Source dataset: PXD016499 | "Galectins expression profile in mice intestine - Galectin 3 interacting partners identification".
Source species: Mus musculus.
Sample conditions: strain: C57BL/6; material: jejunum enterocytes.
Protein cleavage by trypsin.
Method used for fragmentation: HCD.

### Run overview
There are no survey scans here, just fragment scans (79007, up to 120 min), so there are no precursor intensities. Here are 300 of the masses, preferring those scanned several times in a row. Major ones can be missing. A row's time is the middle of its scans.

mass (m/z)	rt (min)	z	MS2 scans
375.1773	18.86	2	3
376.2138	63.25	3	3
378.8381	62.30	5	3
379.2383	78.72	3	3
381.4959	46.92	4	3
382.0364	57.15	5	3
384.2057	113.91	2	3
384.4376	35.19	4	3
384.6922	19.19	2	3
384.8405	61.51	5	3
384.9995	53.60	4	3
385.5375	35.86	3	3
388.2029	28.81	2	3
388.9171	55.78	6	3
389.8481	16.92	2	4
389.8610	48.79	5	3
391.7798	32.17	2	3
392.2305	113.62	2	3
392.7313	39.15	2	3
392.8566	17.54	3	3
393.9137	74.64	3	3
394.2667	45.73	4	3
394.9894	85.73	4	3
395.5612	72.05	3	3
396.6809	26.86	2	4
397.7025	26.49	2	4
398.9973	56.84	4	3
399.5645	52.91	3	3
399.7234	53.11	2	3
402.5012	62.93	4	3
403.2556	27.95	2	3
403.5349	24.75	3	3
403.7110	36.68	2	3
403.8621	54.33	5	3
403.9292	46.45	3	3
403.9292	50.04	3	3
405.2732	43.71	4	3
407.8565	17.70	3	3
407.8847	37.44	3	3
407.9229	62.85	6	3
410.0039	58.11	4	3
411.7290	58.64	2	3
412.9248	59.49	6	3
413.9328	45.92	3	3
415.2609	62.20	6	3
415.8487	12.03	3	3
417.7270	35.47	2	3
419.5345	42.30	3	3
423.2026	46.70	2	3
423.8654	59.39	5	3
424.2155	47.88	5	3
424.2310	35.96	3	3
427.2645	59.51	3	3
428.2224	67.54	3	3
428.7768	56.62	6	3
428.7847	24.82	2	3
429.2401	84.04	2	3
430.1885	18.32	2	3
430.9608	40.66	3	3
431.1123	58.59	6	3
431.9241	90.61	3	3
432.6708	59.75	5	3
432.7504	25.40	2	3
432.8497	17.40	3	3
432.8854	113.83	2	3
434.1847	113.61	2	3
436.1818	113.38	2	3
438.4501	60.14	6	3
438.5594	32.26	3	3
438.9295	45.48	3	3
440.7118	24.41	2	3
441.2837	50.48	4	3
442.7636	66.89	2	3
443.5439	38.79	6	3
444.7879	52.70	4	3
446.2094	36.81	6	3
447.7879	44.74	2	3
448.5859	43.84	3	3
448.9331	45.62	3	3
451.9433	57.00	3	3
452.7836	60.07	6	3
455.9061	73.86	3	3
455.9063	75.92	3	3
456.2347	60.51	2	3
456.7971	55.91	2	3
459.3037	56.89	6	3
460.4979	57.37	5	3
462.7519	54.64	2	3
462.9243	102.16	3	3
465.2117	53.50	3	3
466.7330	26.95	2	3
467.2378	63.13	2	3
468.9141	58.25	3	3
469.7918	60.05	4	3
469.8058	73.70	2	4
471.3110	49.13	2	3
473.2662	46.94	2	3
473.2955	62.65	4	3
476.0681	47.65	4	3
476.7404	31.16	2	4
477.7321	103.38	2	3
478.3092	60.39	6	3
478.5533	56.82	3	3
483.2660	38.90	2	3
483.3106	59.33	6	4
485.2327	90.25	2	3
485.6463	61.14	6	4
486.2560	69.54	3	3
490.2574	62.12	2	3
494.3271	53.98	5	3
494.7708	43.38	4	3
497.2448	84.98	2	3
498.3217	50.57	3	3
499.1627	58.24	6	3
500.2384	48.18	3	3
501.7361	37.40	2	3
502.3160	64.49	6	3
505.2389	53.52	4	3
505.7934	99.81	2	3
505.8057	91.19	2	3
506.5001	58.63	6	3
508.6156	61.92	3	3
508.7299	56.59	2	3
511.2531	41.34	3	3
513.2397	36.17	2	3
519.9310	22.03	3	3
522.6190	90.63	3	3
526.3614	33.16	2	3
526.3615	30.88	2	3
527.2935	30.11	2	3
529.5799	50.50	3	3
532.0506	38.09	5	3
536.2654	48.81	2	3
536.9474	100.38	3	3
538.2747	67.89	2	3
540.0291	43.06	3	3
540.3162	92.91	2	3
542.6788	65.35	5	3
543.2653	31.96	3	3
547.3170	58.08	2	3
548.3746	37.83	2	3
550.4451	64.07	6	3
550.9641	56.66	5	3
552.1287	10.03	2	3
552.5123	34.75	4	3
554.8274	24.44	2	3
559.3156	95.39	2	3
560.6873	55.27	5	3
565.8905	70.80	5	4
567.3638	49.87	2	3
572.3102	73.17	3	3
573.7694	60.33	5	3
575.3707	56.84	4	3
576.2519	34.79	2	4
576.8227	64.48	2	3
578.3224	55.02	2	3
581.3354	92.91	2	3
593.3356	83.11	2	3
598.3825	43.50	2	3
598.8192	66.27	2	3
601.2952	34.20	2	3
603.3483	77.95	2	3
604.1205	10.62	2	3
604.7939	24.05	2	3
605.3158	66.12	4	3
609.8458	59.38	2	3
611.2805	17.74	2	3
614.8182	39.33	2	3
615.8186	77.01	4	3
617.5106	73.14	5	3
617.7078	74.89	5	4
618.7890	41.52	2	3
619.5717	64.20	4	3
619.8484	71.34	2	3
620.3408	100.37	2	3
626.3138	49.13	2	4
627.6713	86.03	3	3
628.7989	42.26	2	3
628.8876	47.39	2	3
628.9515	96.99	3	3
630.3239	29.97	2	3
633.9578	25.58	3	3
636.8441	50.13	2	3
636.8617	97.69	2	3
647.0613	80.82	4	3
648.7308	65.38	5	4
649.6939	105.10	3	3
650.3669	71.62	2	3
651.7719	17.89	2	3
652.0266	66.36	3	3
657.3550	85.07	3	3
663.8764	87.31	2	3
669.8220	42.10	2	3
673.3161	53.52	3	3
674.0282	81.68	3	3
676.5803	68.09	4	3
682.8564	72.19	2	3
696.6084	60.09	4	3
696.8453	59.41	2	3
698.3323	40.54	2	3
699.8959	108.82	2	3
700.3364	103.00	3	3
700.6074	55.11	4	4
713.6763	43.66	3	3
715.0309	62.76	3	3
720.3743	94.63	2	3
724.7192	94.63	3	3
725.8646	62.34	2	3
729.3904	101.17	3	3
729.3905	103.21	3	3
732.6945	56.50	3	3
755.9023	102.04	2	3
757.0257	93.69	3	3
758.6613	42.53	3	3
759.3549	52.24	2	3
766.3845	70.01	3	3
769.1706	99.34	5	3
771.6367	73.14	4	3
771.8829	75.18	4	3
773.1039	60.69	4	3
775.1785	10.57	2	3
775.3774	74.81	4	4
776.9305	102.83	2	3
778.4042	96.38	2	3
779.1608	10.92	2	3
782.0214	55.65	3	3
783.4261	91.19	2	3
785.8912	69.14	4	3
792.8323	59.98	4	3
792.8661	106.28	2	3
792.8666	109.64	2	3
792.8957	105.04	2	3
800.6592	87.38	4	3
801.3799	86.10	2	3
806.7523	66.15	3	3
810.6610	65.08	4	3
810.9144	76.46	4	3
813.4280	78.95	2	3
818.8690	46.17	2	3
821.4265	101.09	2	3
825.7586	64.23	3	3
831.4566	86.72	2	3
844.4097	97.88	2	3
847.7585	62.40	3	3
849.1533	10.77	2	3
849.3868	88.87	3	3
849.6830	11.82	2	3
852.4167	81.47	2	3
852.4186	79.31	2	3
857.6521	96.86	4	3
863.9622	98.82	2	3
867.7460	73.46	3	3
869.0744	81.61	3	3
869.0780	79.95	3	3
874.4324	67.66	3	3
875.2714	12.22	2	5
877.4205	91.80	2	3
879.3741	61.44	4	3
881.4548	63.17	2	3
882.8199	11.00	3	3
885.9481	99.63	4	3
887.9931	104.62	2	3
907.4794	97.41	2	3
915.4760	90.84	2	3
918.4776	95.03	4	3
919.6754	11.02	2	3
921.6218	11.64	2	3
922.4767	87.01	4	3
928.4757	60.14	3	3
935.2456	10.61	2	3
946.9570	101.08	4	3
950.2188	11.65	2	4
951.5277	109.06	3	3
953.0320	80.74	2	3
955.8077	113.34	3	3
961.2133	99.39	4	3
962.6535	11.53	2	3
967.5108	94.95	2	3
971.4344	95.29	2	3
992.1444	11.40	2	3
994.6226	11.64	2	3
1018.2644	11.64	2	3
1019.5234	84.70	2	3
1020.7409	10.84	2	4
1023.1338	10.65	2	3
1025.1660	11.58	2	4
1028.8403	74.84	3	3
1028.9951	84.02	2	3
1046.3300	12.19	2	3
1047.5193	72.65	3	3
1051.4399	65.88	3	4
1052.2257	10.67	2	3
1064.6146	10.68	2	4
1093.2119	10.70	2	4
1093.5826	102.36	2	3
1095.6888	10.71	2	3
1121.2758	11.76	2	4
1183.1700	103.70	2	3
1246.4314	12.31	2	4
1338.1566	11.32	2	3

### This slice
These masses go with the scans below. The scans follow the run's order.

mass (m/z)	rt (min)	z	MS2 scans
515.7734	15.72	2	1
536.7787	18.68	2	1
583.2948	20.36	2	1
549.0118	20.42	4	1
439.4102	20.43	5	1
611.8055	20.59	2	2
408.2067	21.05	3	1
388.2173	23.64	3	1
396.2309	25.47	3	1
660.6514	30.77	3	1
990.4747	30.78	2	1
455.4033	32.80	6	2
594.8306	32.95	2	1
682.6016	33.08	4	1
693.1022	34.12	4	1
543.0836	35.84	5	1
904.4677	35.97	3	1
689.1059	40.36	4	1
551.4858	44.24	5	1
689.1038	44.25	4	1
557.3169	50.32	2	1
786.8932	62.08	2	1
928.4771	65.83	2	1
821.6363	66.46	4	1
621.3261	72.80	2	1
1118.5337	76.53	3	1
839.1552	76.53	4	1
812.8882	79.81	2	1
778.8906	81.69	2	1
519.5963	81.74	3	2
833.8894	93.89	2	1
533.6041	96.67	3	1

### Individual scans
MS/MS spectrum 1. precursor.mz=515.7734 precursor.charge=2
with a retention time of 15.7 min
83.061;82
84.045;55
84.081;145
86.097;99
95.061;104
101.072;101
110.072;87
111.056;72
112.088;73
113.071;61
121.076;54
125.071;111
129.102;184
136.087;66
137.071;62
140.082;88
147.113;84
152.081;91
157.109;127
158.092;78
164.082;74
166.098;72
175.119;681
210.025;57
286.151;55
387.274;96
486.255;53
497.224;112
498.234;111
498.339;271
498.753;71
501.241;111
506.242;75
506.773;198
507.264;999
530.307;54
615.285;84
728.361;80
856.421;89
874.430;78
Proposed sequence: RSQENLQR (0.99)
Explained peaks:
  84.05 Imm-E-H2O
  86.10 Imm-L/I
  101.07 Imm-Q
  112.09 Imm-R-NH3
  157.11 y1-H2O
  158.09 y1-NH3
  175.12 y1
  286.15 y2-NH3
  501.24 b4
  506.77 prec-H2O++
  507.26 prec-NH3++
  530.31 y4
  615.29 b5
  728.36 b6
  856.42 b7
  874.43 y7

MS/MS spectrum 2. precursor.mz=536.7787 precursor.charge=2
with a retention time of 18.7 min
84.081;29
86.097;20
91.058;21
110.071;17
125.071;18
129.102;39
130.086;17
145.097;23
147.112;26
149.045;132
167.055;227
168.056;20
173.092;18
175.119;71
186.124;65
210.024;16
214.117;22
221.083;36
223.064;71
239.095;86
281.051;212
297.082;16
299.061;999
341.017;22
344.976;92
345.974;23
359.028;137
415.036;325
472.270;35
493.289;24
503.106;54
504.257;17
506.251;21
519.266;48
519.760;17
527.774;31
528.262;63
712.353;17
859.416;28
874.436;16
Proposed sequence: no reliable match

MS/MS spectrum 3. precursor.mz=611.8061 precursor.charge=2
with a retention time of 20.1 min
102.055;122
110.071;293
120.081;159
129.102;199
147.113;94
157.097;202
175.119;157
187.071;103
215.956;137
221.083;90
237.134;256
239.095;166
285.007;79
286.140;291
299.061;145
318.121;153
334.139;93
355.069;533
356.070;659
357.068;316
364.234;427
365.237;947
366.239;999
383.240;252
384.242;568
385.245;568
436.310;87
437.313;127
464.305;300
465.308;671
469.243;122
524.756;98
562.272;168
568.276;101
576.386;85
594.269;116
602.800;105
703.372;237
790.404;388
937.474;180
Proposed sequence: VGEFSGANKE(+57.02)K (0.55) / VGEFSGANK(+57.02)EK (0.15) / none of these (0.30)
Explained peaks (best match):
  102.06 Imm-E
  120.08 Imm-F
  129.10 a2
  147.11 y1
  157.10 b2
  286.14 b3
  334.14 internal GEF
  469.24 y8++
  524.76 y9-H2O++
  562.27 y10++
  602.80 prec-H2O++
  703.37 y6
  790.40 y7
  937.47 y8

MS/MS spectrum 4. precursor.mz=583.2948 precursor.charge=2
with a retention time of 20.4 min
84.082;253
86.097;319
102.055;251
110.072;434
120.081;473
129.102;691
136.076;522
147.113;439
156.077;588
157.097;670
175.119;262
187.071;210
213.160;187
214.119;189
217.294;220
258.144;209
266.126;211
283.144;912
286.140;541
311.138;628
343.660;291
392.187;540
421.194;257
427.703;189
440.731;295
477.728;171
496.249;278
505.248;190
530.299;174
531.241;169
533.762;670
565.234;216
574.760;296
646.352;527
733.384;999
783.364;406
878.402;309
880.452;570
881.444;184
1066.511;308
Proposed sequence: VGEFSGANKEK (0.99)
Explained peaks:
  84.08 Imm-K-NH3
  102.06 Imm-E
  120.08 Imm-F
  129.10 a2
  147.11 y1
  157.10 b2
  187.07 internal GE
  258.14 a3
  286.14 b3
  440.73 y8++
  496.25 y9-H2O++
  505.25 y9++
  533.76 y10++
  646.35 y6
  733.38 y7
  880.45 y8
  1066.51 y10

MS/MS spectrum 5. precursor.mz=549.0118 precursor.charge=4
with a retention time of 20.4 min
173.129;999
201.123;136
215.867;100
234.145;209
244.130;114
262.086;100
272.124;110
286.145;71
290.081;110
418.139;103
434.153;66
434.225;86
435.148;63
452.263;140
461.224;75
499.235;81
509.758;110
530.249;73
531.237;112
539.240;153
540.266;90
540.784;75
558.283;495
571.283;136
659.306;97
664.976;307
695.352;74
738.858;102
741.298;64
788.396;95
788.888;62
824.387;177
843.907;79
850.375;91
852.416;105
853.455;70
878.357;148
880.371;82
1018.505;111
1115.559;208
Proposed sequence: SIC(+57.02)EQVSHHPPAAAHHAESK (0.99)
Explained peaks:
  173.13 a2
  201.12 b2
  234.15 y2
  262.09 internal C(+57.02)E-CO
  286.15 y5++
  290.08 internal C(+57.02)E
  418.14 internal C(+57.02)EQ
  434.23 y4
  461.22 internal VSHH
  509.76 y10++
  558.28 y11++
  571.28 y5
  664.98 y18+++
  738.86 y14++
  788.40 y15++
  843.91 y16-NH3++
  852.42 y16++
  1018.51 y10
  1115.56 y11

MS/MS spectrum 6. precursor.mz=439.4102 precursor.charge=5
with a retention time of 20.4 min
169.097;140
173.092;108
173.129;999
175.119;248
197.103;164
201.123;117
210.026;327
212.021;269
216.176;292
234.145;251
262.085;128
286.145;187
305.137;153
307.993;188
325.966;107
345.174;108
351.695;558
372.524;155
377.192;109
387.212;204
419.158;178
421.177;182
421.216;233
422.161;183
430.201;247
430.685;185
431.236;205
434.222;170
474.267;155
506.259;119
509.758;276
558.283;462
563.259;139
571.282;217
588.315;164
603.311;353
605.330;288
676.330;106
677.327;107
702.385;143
Same neutral mass as scan 5, at another charge and at about the same time. Shared peaks include that scan's b2, y2, y4, y5, y5++, y10++ and y11++.
Proposed sequence: SIC(+57.02)EQVSHHPPAAAHHAESK (0.90)
Explained peaks:
  173.09 y3-H2O++
  173.13 a2
  201.12 b2
  234.15 y2
  286.15 y5++
  345.17 y3-H2O
  372.52 y11+++
  434.22 y4
  509.76 y10++
  558.28 y11++
  571.28 y5

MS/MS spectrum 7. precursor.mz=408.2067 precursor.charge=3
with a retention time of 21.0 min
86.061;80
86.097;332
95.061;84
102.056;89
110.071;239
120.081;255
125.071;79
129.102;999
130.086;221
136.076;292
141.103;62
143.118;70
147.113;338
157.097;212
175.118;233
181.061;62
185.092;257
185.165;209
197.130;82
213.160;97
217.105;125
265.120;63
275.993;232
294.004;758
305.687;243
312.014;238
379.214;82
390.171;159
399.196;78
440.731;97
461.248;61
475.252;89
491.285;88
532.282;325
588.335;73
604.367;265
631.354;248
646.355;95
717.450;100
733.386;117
Proposed sequence: VGE(+57.02)FSGANKEK (0.40) / (+57.02)-VGEFSGANKEK (0.30) / none of these (0.30)
Explained peaks (best match):
  102.06 Imm-E
  120.08 Imm-F
  129.10 a2
  130.09 y1-NH3
  147.11 y1
  157.10 b2
  440.73 y8++
  646.36 y6
  733.39 y7

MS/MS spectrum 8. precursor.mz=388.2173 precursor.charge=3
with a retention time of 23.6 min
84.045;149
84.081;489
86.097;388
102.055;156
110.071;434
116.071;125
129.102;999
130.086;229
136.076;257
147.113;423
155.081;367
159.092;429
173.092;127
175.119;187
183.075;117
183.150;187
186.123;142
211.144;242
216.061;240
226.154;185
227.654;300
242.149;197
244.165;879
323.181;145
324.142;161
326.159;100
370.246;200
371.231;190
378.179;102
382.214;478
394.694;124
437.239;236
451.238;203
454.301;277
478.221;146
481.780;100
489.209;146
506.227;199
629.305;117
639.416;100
Proposed sequence: EAWHGKPLPK (0.99)
Explained peaks:
  84.05 Imm-E-H2O
  84.08 Imm-K-NH3
  86.10 Imm-L/I
  102.06 a1
  110.07 Imm-H
  129.10 y1-H2O
  130.09 y1-NH3
  147.11 y1
  159.09 Imm-W
  173.09 a2
  183.08 b2-H2O
  183.15 internal PL-CO
  186.12 internal GK
  211.14 internal PL
  226.15 y2-H2O
  227.65 y4++
  244.17 y2
  323.18 internal HGK
  324.14 internal WH
  382.21 prec-H2O+++
  394.69 b7-H2O++
  451.24 b8-H2O++
  454.30 y4
  481.78 y8++
  639.42 y6

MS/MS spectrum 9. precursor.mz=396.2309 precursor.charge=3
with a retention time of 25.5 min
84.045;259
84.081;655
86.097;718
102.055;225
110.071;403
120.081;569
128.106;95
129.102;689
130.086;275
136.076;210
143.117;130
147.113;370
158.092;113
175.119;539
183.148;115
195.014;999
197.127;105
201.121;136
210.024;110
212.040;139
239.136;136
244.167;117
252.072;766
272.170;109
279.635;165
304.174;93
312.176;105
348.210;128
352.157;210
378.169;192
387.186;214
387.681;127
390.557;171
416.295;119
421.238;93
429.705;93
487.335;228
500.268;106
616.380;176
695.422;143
Proposed sequence: KEELAEALRK (0.99)
Explained peaks:
  84.05 Imm-E-H2O
  84.08 Imm-K-NH3
  86.10 Imm-L/I
  102.06 Imm-E
  129.10 y1-H2O
  130.09 y1-NH3
  147.11 y1
  244.17 y4++
  387.19 b3
  390.56 prec-NH3+++
  416.30 y3
  487.34 y4
  500.27 b4
  616.38 y5

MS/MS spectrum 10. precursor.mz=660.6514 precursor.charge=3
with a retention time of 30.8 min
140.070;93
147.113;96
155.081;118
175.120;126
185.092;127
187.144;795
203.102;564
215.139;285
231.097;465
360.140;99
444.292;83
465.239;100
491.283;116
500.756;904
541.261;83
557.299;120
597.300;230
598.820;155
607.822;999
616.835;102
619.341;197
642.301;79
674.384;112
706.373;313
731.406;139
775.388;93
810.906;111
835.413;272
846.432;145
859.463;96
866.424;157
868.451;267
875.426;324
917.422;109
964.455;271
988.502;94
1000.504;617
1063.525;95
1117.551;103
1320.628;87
Proposed sequence: TEEATKEQVEESGAGSSLK (0.99)
Explained peaks:
  147.11 y1
  203.10 a2
  231.10 b2
  360.14 b3
  491.28 y5
  619.34 y7
  706.37 y8
  775.39 y15++
  810.91 y16++
  835.41 y9
  866.42 y17-H2O++
  875.43 y17++
  917.42 b8
  964.46 y10
  1063.53 y11
  1320.63 y13

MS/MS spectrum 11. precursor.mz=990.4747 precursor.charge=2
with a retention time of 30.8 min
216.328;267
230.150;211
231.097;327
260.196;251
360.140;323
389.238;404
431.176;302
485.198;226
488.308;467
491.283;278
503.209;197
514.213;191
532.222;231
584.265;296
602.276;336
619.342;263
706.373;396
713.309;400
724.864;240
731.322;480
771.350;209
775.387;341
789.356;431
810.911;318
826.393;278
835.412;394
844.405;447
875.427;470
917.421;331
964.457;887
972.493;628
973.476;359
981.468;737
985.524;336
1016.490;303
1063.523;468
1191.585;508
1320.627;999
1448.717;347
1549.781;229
The same neutral mass as scan 10, at another charge and at about the same time. Recurring here: that scan's y8, y9, y10, y11, y13, y15++, y16++ and y17++.
Proposed sequence: TEEATKEQVEESGAGSSLK (0.99)
Explained peaks:
  230.15 internal TK
  231.10 b2
  260.20 y2
  360.14 b3
  431.18 b4
  491.28 y5
  514.21 b5-H2O
  532.22 b5
  619.34 y7
  706.37 y8
  724.86 y14++
  771.35 b7-H2O
  775.39 y15++
  789.36 b7
  810.91 y16++
  835.41 y9
  875.43 y17++
  917.42 b8
  964.46 y10
  981.47 prec-H2O++
  1016.49 b9
  1063.52 y11
  1191.59 y12
  1320.63 y13
  1448.72 y14
  1549.78 y15

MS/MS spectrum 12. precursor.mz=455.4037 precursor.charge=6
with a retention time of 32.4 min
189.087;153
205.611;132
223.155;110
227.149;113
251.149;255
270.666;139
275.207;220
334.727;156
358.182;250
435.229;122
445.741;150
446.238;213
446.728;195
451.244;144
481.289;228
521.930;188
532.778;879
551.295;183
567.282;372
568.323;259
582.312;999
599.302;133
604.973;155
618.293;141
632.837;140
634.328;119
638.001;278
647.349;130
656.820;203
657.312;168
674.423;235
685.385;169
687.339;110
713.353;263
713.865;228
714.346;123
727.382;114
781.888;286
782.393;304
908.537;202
Proposed sequence: TSNRPLM(+15.99)VIHHLDEC(+57.02)PHSQALKK (0.99)
Explained peaks:
  189.09 b2
  275.21 y2
  358.18 internal SNR
  481.29 internal NRPL
  567.28 y14+++
  599.30 y10++
  604.97 y15+++
  634.33 internal PHSQAL
  638.00 y16+++
  656.82 y11++
  674.42 y6
  713.35 y12++
  714.35 b18+++
  781.89 y13++
  782.39 y13++ 13C
  908.54 y8

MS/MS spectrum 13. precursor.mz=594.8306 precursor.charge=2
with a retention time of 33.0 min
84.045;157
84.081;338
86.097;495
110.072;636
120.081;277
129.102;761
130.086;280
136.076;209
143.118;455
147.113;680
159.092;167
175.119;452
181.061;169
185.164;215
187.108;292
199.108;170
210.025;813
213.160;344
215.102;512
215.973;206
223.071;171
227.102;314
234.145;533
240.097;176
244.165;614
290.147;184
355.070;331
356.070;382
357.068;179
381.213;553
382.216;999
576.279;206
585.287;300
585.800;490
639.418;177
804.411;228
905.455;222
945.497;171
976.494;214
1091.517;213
Proposed sequence: no reliable match

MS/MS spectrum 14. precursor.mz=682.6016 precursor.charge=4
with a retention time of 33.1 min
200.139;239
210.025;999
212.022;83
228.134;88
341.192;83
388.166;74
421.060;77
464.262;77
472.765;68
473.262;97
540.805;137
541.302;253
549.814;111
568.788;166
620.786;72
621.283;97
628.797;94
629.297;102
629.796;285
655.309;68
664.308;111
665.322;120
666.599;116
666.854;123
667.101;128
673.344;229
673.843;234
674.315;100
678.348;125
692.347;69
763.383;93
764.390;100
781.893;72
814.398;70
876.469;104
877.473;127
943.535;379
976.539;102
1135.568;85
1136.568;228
Proposed sequence: TSNRPLM(+15.99)VIHHLDEC(+57.02)PHSQALKK (0.60) / none of these (0.40)
Explained peaks:
  666.60 prec-CH4SO++++
  666.85 prec-CH4SO++++ 13C
  667.10 prec-CH4SO++++ 13C2
  678.35 prec-NH3++++
  781.89 y13++
Probable co-eluting peptide: NIC(+57.02)VLAHVDHGK [z=2] - b2 228.13, y3 341.19, b3 388.17, y6 692.35, y7 763.38, y8 876.47, y10 1135.57

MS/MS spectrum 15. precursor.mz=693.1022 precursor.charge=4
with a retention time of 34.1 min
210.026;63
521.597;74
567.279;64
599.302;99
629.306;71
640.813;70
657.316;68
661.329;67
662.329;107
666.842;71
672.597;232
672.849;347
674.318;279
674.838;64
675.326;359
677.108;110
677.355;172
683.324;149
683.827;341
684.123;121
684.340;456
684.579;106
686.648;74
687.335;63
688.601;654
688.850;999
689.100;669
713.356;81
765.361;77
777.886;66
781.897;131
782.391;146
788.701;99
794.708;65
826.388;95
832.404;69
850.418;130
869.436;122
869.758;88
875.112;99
Proposed sequence: no peptide assigned

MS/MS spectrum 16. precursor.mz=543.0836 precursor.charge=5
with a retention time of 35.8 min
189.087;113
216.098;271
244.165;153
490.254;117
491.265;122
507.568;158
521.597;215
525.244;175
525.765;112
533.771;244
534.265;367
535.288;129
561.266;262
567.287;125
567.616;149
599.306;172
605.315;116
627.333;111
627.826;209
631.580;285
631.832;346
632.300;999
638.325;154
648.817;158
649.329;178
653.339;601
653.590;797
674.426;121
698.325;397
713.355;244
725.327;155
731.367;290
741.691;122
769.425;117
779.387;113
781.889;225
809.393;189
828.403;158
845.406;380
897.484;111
Relative to scan 12, the neutral mass is about 16.00 Da lighter. Shared peaks include that scan's b2, y6, y10++, y12++, y13++ and y14+++.
Proposed sequence: TSNRPLMVIHHLDEC(+57.02)PHSQALKK (0.90)
Explained peaks:
  189.09 b2
  521.60 y13+++
  567.29 y14+++
  567.62 y14+++ 13C
  599.31 y10++
  674.43 y6
  713.36 y12++
  781.89 y13++

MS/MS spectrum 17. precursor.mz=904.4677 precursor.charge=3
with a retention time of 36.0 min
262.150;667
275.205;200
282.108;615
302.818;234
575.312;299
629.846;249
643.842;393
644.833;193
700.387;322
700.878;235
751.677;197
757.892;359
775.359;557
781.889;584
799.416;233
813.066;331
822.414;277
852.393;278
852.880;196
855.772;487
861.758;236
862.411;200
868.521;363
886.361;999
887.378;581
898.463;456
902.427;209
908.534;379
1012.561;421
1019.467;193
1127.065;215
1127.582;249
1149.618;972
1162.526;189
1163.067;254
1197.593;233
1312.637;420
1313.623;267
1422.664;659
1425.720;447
Relative to scan 12, the neutral mass is about 16.00 Da lighter. Recurring here: scan 12's y2, y8 and y13++.
Proposed sequence: TSNRPLMVIHHLDEC(+57.02)PHSQALKK (0.90)
Explained peaks:
  275.21 y2
  575.31 b10++
  643.84 b11++
  700.39 b12++
  757.89 b13++
  781.89 y13++
  822.41 b14++
  898.46 prec-H2O+++
  902.43 b15++
  908.53 y8
  1012.56 b9
  1127.07 y19++
  1149.62 b10
  1197.59 y10
  1312.64 y11
  1425.72 y12

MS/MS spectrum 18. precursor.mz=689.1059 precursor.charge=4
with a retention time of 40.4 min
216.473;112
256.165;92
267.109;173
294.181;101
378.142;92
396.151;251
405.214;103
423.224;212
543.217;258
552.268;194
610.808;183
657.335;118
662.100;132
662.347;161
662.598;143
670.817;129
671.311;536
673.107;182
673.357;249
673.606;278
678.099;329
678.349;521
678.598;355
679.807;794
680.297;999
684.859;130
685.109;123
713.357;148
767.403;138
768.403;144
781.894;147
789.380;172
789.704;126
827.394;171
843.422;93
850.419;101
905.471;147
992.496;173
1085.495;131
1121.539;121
Proposed sequence: unidentified

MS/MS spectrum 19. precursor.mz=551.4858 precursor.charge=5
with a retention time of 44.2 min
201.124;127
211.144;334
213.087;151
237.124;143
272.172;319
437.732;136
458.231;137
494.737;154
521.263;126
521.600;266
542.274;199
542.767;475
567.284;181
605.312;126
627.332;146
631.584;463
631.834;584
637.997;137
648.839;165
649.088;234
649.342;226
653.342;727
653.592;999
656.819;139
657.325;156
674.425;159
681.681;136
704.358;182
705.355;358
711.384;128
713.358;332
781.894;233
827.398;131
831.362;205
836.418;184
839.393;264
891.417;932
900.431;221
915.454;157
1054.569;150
Proposed sequence: not identified

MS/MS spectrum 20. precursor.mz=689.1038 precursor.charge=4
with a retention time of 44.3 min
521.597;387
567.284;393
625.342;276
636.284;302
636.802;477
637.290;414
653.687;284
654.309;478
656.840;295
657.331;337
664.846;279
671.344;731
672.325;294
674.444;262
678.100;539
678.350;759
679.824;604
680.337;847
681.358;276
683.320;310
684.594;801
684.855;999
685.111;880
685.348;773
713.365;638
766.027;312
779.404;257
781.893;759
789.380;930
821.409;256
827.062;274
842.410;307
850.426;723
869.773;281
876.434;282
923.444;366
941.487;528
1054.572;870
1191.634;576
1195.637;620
Proposed sequence: unassigned

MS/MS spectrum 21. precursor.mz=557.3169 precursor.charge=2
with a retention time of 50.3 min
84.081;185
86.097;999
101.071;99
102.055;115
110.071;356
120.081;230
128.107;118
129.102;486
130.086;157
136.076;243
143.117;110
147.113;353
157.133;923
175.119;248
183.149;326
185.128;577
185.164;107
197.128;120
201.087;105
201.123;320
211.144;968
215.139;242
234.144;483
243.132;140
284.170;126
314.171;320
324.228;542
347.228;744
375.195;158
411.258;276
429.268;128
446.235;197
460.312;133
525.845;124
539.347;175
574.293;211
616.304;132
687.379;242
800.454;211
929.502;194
Proposed sequence: AIELIQAGGNK (0.99)
Explained peaks:
  84.08 Imm-K-NH3
  86.10 Imm-L/I
  101.07 Imm-Q
  102.06 Imm-E
  129.10 y1-H2O
  130.09 y1-NH3
  147.11 y1
  157.13 a2
  185.13 b2
  314.17 b3
  375.20 y4
  446.24 y5
  574.29 y6
  687.38 y7
  800.45 y8
  929.50 y9

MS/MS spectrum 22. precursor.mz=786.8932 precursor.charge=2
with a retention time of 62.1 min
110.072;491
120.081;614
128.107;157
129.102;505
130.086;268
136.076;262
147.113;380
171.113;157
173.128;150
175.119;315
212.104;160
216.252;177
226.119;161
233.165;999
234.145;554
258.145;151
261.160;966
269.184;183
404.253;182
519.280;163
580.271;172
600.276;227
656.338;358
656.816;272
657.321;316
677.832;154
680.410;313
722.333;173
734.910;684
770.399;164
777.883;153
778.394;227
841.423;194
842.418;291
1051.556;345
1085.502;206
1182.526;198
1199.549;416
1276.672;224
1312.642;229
Proposed sequence: LFINNEWHDAVSK (0.99)
Explained peaks:
  110.07 Imm-H
  120.08 Imm-F
  129.10 y1-H2O
  130.09 y1-NH3
  147.11 y1
  171.11 internal AV
  233.17 a2
  234.15 y2
  258.15 internal AVS
  261.16 b2
  404.25 y4
  519.28 y5
  600.28 y10++
  656.34 y6
  656.82 y11++
  657.32 y11++ 13C
  777.88 prec-H2O++
  842.42 y7
  1085.50 y9
  1182.53 y10-NH3
  1199.55 y10
  1312.64 y11

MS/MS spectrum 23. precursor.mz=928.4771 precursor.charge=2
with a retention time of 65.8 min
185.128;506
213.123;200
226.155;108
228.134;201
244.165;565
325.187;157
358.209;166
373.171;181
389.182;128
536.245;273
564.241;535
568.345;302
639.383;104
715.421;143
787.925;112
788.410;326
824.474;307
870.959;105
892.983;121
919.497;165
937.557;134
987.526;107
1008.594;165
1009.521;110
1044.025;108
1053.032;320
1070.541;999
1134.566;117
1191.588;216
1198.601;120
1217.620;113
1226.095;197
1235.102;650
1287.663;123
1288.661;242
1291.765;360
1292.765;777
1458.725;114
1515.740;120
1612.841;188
Proposed sequence: VQLGPYQPGQPAAC(+57.02)TLR (0.90)
Explained peaks:
  228.13 b2
  788.41 y7
  1070.54 y10
  1198.60 y11
  1458.73 y13
  1515.74 y14

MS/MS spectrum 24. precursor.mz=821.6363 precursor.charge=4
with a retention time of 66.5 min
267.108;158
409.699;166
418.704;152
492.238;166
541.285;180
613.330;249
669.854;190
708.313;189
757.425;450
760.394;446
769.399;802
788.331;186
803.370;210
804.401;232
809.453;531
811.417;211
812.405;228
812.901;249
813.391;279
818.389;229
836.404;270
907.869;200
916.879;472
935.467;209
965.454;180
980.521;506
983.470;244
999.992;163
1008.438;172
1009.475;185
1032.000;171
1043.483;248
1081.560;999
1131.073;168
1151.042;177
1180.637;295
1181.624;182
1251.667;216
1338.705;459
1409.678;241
Proposed sequence: EHGRNELFTDSEC(+57.02)QEISAVTGNPVHESLK (0.90)
Explained peaks:
  267.11 b2
  409.70 b7-H2O++
  418.70 b7++
  492.24 b8++
  541.29 y10++
  613.33 y5
  669.85 y13++
  708.31 b12++
  788.33 b13++
  809.45 y7
  818.39 b7-H2O
  836.40 b7
  907.87 b15-H2O++
  916.88 b15++
  965.45 b8-H2O
  980.52 y9
  983.47 b8
  1081.56 y10
  1151.04 y21++
  1180.64 y11
  1251.67 y12
  1338.71 y13

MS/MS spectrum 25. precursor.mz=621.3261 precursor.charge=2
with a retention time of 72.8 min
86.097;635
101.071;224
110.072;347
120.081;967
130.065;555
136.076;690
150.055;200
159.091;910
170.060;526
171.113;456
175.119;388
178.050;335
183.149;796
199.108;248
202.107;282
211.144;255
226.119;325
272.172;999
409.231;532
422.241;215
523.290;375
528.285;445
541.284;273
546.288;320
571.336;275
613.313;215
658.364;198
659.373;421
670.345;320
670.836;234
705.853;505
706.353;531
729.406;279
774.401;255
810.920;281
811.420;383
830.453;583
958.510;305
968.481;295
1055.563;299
Proposed sequence: WPQTASPWIR (0.99)
Explained peaks:
  86.10 Imm-L/I
  101.07 Imm-Q
  159.09 Imm-W
  175.12 y1
  528.29 y9++
  571.34 y4
  658.36 y5
  729.41 y6
  830.45 y7
  958.51 y8
  1055.56 y9

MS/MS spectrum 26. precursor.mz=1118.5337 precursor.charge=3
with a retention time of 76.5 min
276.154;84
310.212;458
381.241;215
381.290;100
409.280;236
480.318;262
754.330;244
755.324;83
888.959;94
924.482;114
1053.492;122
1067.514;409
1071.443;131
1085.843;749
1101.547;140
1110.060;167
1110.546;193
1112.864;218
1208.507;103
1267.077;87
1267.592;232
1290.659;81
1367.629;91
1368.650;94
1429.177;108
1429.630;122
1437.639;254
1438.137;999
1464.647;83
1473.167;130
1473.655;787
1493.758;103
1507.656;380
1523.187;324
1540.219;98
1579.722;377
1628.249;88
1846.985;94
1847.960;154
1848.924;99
Proposed sequence: VPLVAPEDLRDDVIENAPTTHTEEYSGEEK (0.90)
Explained peaks:
  276.15 y2
  310.21 b3
  409.28 b4
  480.32 b5
  754.33 y13++
  1071.44 y9
  1112.86 prec-NH3+++
  1208.51 y10
  1267.08 y22++
  1437.64 y25++
  1464.65 y26-NH3++
  1473.17 y26++
  1507.66 y13

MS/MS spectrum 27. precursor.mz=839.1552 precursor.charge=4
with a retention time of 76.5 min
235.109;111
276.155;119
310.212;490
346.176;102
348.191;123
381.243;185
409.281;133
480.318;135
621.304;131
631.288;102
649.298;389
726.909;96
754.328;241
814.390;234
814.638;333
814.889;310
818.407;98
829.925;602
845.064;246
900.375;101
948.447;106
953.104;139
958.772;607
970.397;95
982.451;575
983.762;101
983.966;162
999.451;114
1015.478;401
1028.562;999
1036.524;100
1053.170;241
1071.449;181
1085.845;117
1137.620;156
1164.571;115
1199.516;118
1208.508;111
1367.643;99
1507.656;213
Same neutral mass as scan 26, in a different charge state and at about the same time. Recurring here: that scan's b3, b4, b5, y2, y9, y10, y13 and y13++.
Proposed sequence: VPLVAPEDLRDDVIENAPTTHTEEYSGEEK (0.90)
Explained peaks:
  276.16 y2
  310.21 b3
  409.28 b4
  480.32 b5
  754.33 y13++
  814.39 y29++++
  814.64 y29++++ 13C
  814.89 y29++++ 13C2
  845.06 y22+++
  958.77 y25+++
  970.40 y8
  982.45 y26+++
  1015.48 y27+++
  1053.17 y28+++
  1071.45 y9
  1208.51 y10
  1507.66 y13

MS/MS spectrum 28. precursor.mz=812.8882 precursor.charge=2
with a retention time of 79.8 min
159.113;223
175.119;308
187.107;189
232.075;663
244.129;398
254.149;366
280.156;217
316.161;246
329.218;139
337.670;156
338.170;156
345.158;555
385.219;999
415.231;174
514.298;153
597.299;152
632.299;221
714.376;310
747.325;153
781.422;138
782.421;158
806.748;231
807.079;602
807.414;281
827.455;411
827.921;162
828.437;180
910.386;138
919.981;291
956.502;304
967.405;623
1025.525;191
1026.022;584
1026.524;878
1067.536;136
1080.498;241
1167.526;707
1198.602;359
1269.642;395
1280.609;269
Proposed sequence: AC(+57.02)LISLGYDVENDR (0.99)
Explained peaks:
  175.12 y1
  232.08 b2
  345.16 b3
  632.30 y5
  747.33 y6
  910.39 y7
  967.41 y8
  1080.50 y9
  1167.53 y10
  1280.61 y11

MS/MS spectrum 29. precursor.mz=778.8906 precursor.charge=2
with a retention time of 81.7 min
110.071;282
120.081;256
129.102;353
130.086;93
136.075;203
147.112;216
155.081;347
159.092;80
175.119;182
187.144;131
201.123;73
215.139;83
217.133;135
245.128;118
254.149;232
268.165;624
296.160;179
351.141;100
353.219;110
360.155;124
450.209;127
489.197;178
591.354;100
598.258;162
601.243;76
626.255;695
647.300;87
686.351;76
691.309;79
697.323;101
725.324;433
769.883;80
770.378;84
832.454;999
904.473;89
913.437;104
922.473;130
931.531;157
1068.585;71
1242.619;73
Proposed sequence: (+26.02)-FADEHVPGSPFTVK (0.90)
Explained peaks:
  110.07 Imm-H
  120.08 Imm-F
  129.10 y1-H2O
  130.09 y1-NH3
  147.11 y1
  155.08 internal PG
  201.12 internal TV
  217.13 a2
  245.13 b2
  254.15 internal VPG
  360.16 b3
  489.20 b4
  591.35 y5
  598.26 a5
  626.26 b5
  647.30 b12-H2O++
  725.32 b6
  769.88 prec-H2O++
  770.38 prec-NH3++
  832.45 y8
  931.53 y9
  1068.59 y10

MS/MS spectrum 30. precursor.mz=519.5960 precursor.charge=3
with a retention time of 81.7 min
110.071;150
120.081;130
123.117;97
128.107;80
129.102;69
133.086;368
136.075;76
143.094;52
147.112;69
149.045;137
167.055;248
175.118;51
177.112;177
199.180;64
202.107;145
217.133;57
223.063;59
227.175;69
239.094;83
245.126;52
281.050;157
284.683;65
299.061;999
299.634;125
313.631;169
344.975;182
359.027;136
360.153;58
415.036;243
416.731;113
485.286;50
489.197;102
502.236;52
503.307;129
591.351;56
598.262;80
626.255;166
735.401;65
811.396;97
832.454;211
The same neutral mass as scan 29, at another charge and at about the same time. The peaks in common include scan 29's b2, b3, b4, b5, y1, y5 and y8.
Proposed sequence: (+26.02)-FADEHVPGSPFTVK (0.85) / none of these (0.15)
Explained peaks:
  110.07 Imm-H
  120.08 Imm-F
  129.10 y1-H2O
  147.11 y1
  217.13 a2
  245.13 b2
  313.63 b5++
  360.15 b3
  416.73 y8++
  489.20 b4
  591.35 y5
  598.26 a5
  626.26 b5
  735.40 y7
  832.45 y8

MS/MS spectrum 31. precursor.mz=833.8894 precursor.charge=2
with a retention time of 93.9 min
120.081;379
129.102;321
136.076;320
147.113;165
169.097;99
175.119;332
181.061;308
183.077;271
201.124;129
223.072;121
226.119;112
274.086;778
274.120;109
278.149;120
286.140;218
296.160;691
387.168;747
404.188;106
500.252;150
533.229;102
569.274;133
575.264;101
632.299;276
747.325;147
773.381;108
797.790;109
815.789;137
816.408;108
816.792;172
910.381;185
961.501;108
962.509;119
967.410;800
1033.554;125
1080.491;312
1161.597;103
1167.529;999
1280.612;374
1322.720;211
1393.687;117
Compared with scan 28, the neutral mass is about 42.00 Da heavier. The peaks in common include scan 28's y1, y5, y6, y7, y8, y9, y10 and y11. Moved by the same mass: that scan's b3 to 387.17.
Proposed sequence: (+42.01)-AC(+57.02)LISLGYDVENDR (0.90)
Explained peaks:
  136.08 Imm-Y
  175.12 y1
  201.12 internal IS
  274.09 b2
  274.12 internal C(+57.02)L
  387.17 b3
  404.19 y3
  500.25 b4
  533.23 y4
  569.27 b5-H2O
  575.26 y10-H2O++
  632.30 y5
  747.33 y6
  910.38 y7
  967.41 y8
  1080.49 y9
  1167.53 y10
  1280.61 y11
  1393.69 y12

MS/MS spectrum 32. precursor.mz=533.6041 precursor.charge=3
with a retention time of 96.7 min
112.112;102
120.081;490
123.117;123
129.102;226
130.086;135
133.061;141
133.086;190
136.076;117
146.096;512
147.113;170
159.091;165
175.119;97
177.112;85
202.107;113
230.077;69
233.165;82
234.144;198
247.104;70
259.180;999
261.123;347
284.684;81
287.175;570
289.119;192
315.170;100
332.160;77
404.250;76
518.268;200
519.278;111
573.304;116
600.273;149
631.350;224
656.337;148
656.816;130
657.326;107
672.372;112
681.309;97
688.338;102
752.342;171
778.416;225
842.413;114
Relative to scan 22, the neutral mass is about 26.02 Da heavier. Shared peaks include that scan's y1, y2, y4, y5, y6, y7, y10++ and y11++. Moved by the same mass: that scan's b2 to 287.18.
Proposed sequence: (+26.02)-LFINNEWHDAVSK (0.80) / none of these (0.20)
Explained peaks:
  112.11 a1
  120.08 Imm-F
  129.10 y1-H2O
  130.09 y1-NH3
  147.11 y1
  159.09 Imm-W
  234.14 y2
  259.18 a2
  287.18 b2
  404.25 y4
  519.28 y5
  600.27 y10++
  656.34 y6
  656.82 y11++
  842.41 y7

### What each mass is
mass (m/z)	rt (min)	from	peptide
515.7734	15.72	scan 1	RSQENLQR
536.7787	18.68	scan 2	unknown
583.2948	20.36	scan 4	VGEFSGANKEK
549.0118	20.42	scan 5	SIC(+57.02)EQVSHHPPAAAHHAESK
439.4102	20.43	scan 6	SIC(+57.02)EQVSHHPPAAAHHAESK
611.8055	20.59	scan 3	VGEFSGANKE(+57.02)K (uncertain)
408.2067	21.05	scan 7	VGE(+57.02)FSGANKEK (only a guess)
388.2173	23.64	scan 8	EAWHGKPLPK
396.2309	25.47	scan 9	KEELAEALRK
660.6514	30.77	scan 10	TEEATKEQVEESGAGSSLK
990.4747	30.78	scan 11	TEEATKEQVEESGAGSSLK
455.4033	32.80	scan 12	TSNRPLM(+15.99)VIHHLDEC(+57.02)PHSQALKK
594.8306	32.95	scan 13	unknown
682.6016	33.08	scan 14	TSNRPLM(+15.99)VIHHLDEC(+57.02)PHSQALKK (uncertain)
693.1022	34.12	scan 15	unknown
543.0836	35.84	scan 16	TSNRPLMVIHHLDEC(+57.02)PHSQALKK
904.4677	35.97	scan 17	TSNRPLMVIHHLDEC(+57.02)PHSQALKK
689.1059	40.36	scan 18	unknown
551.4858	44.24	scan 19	unknown
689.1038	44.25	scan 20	unknown
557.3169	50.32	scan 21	AIELIQAGGNK
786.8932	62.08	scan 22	LFINNEWHDAVSK
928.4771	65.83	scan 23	VQLGPYQPGQPAAC(+57.02)TLR
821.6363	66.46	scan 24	EHGRNELFTDSEC(+57.02)QEISAVTGNPVHESLK
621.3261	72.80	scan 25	WPQTASPWIR
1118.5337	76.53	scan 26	VPLVAPEDLRDDVIENAPTTHTEEYSGEEK
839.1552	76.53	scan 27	VPLVAPEDLRDDVIENAPTTHTEEYSGEEK
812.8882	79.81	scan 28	AC(+57.02)LISLGYDVENDR
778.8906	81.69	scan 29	(+26.02)-FADEHVPGSPFTVK
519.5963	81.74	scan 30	(+26.02)-FADEHVPGSPFTVK
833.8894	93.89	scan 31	(+42.01)-AC(+57.02)LISLGYDVENDR
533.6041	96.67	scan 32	(+26.02)-LFINNEWHDAVSK (uncertain)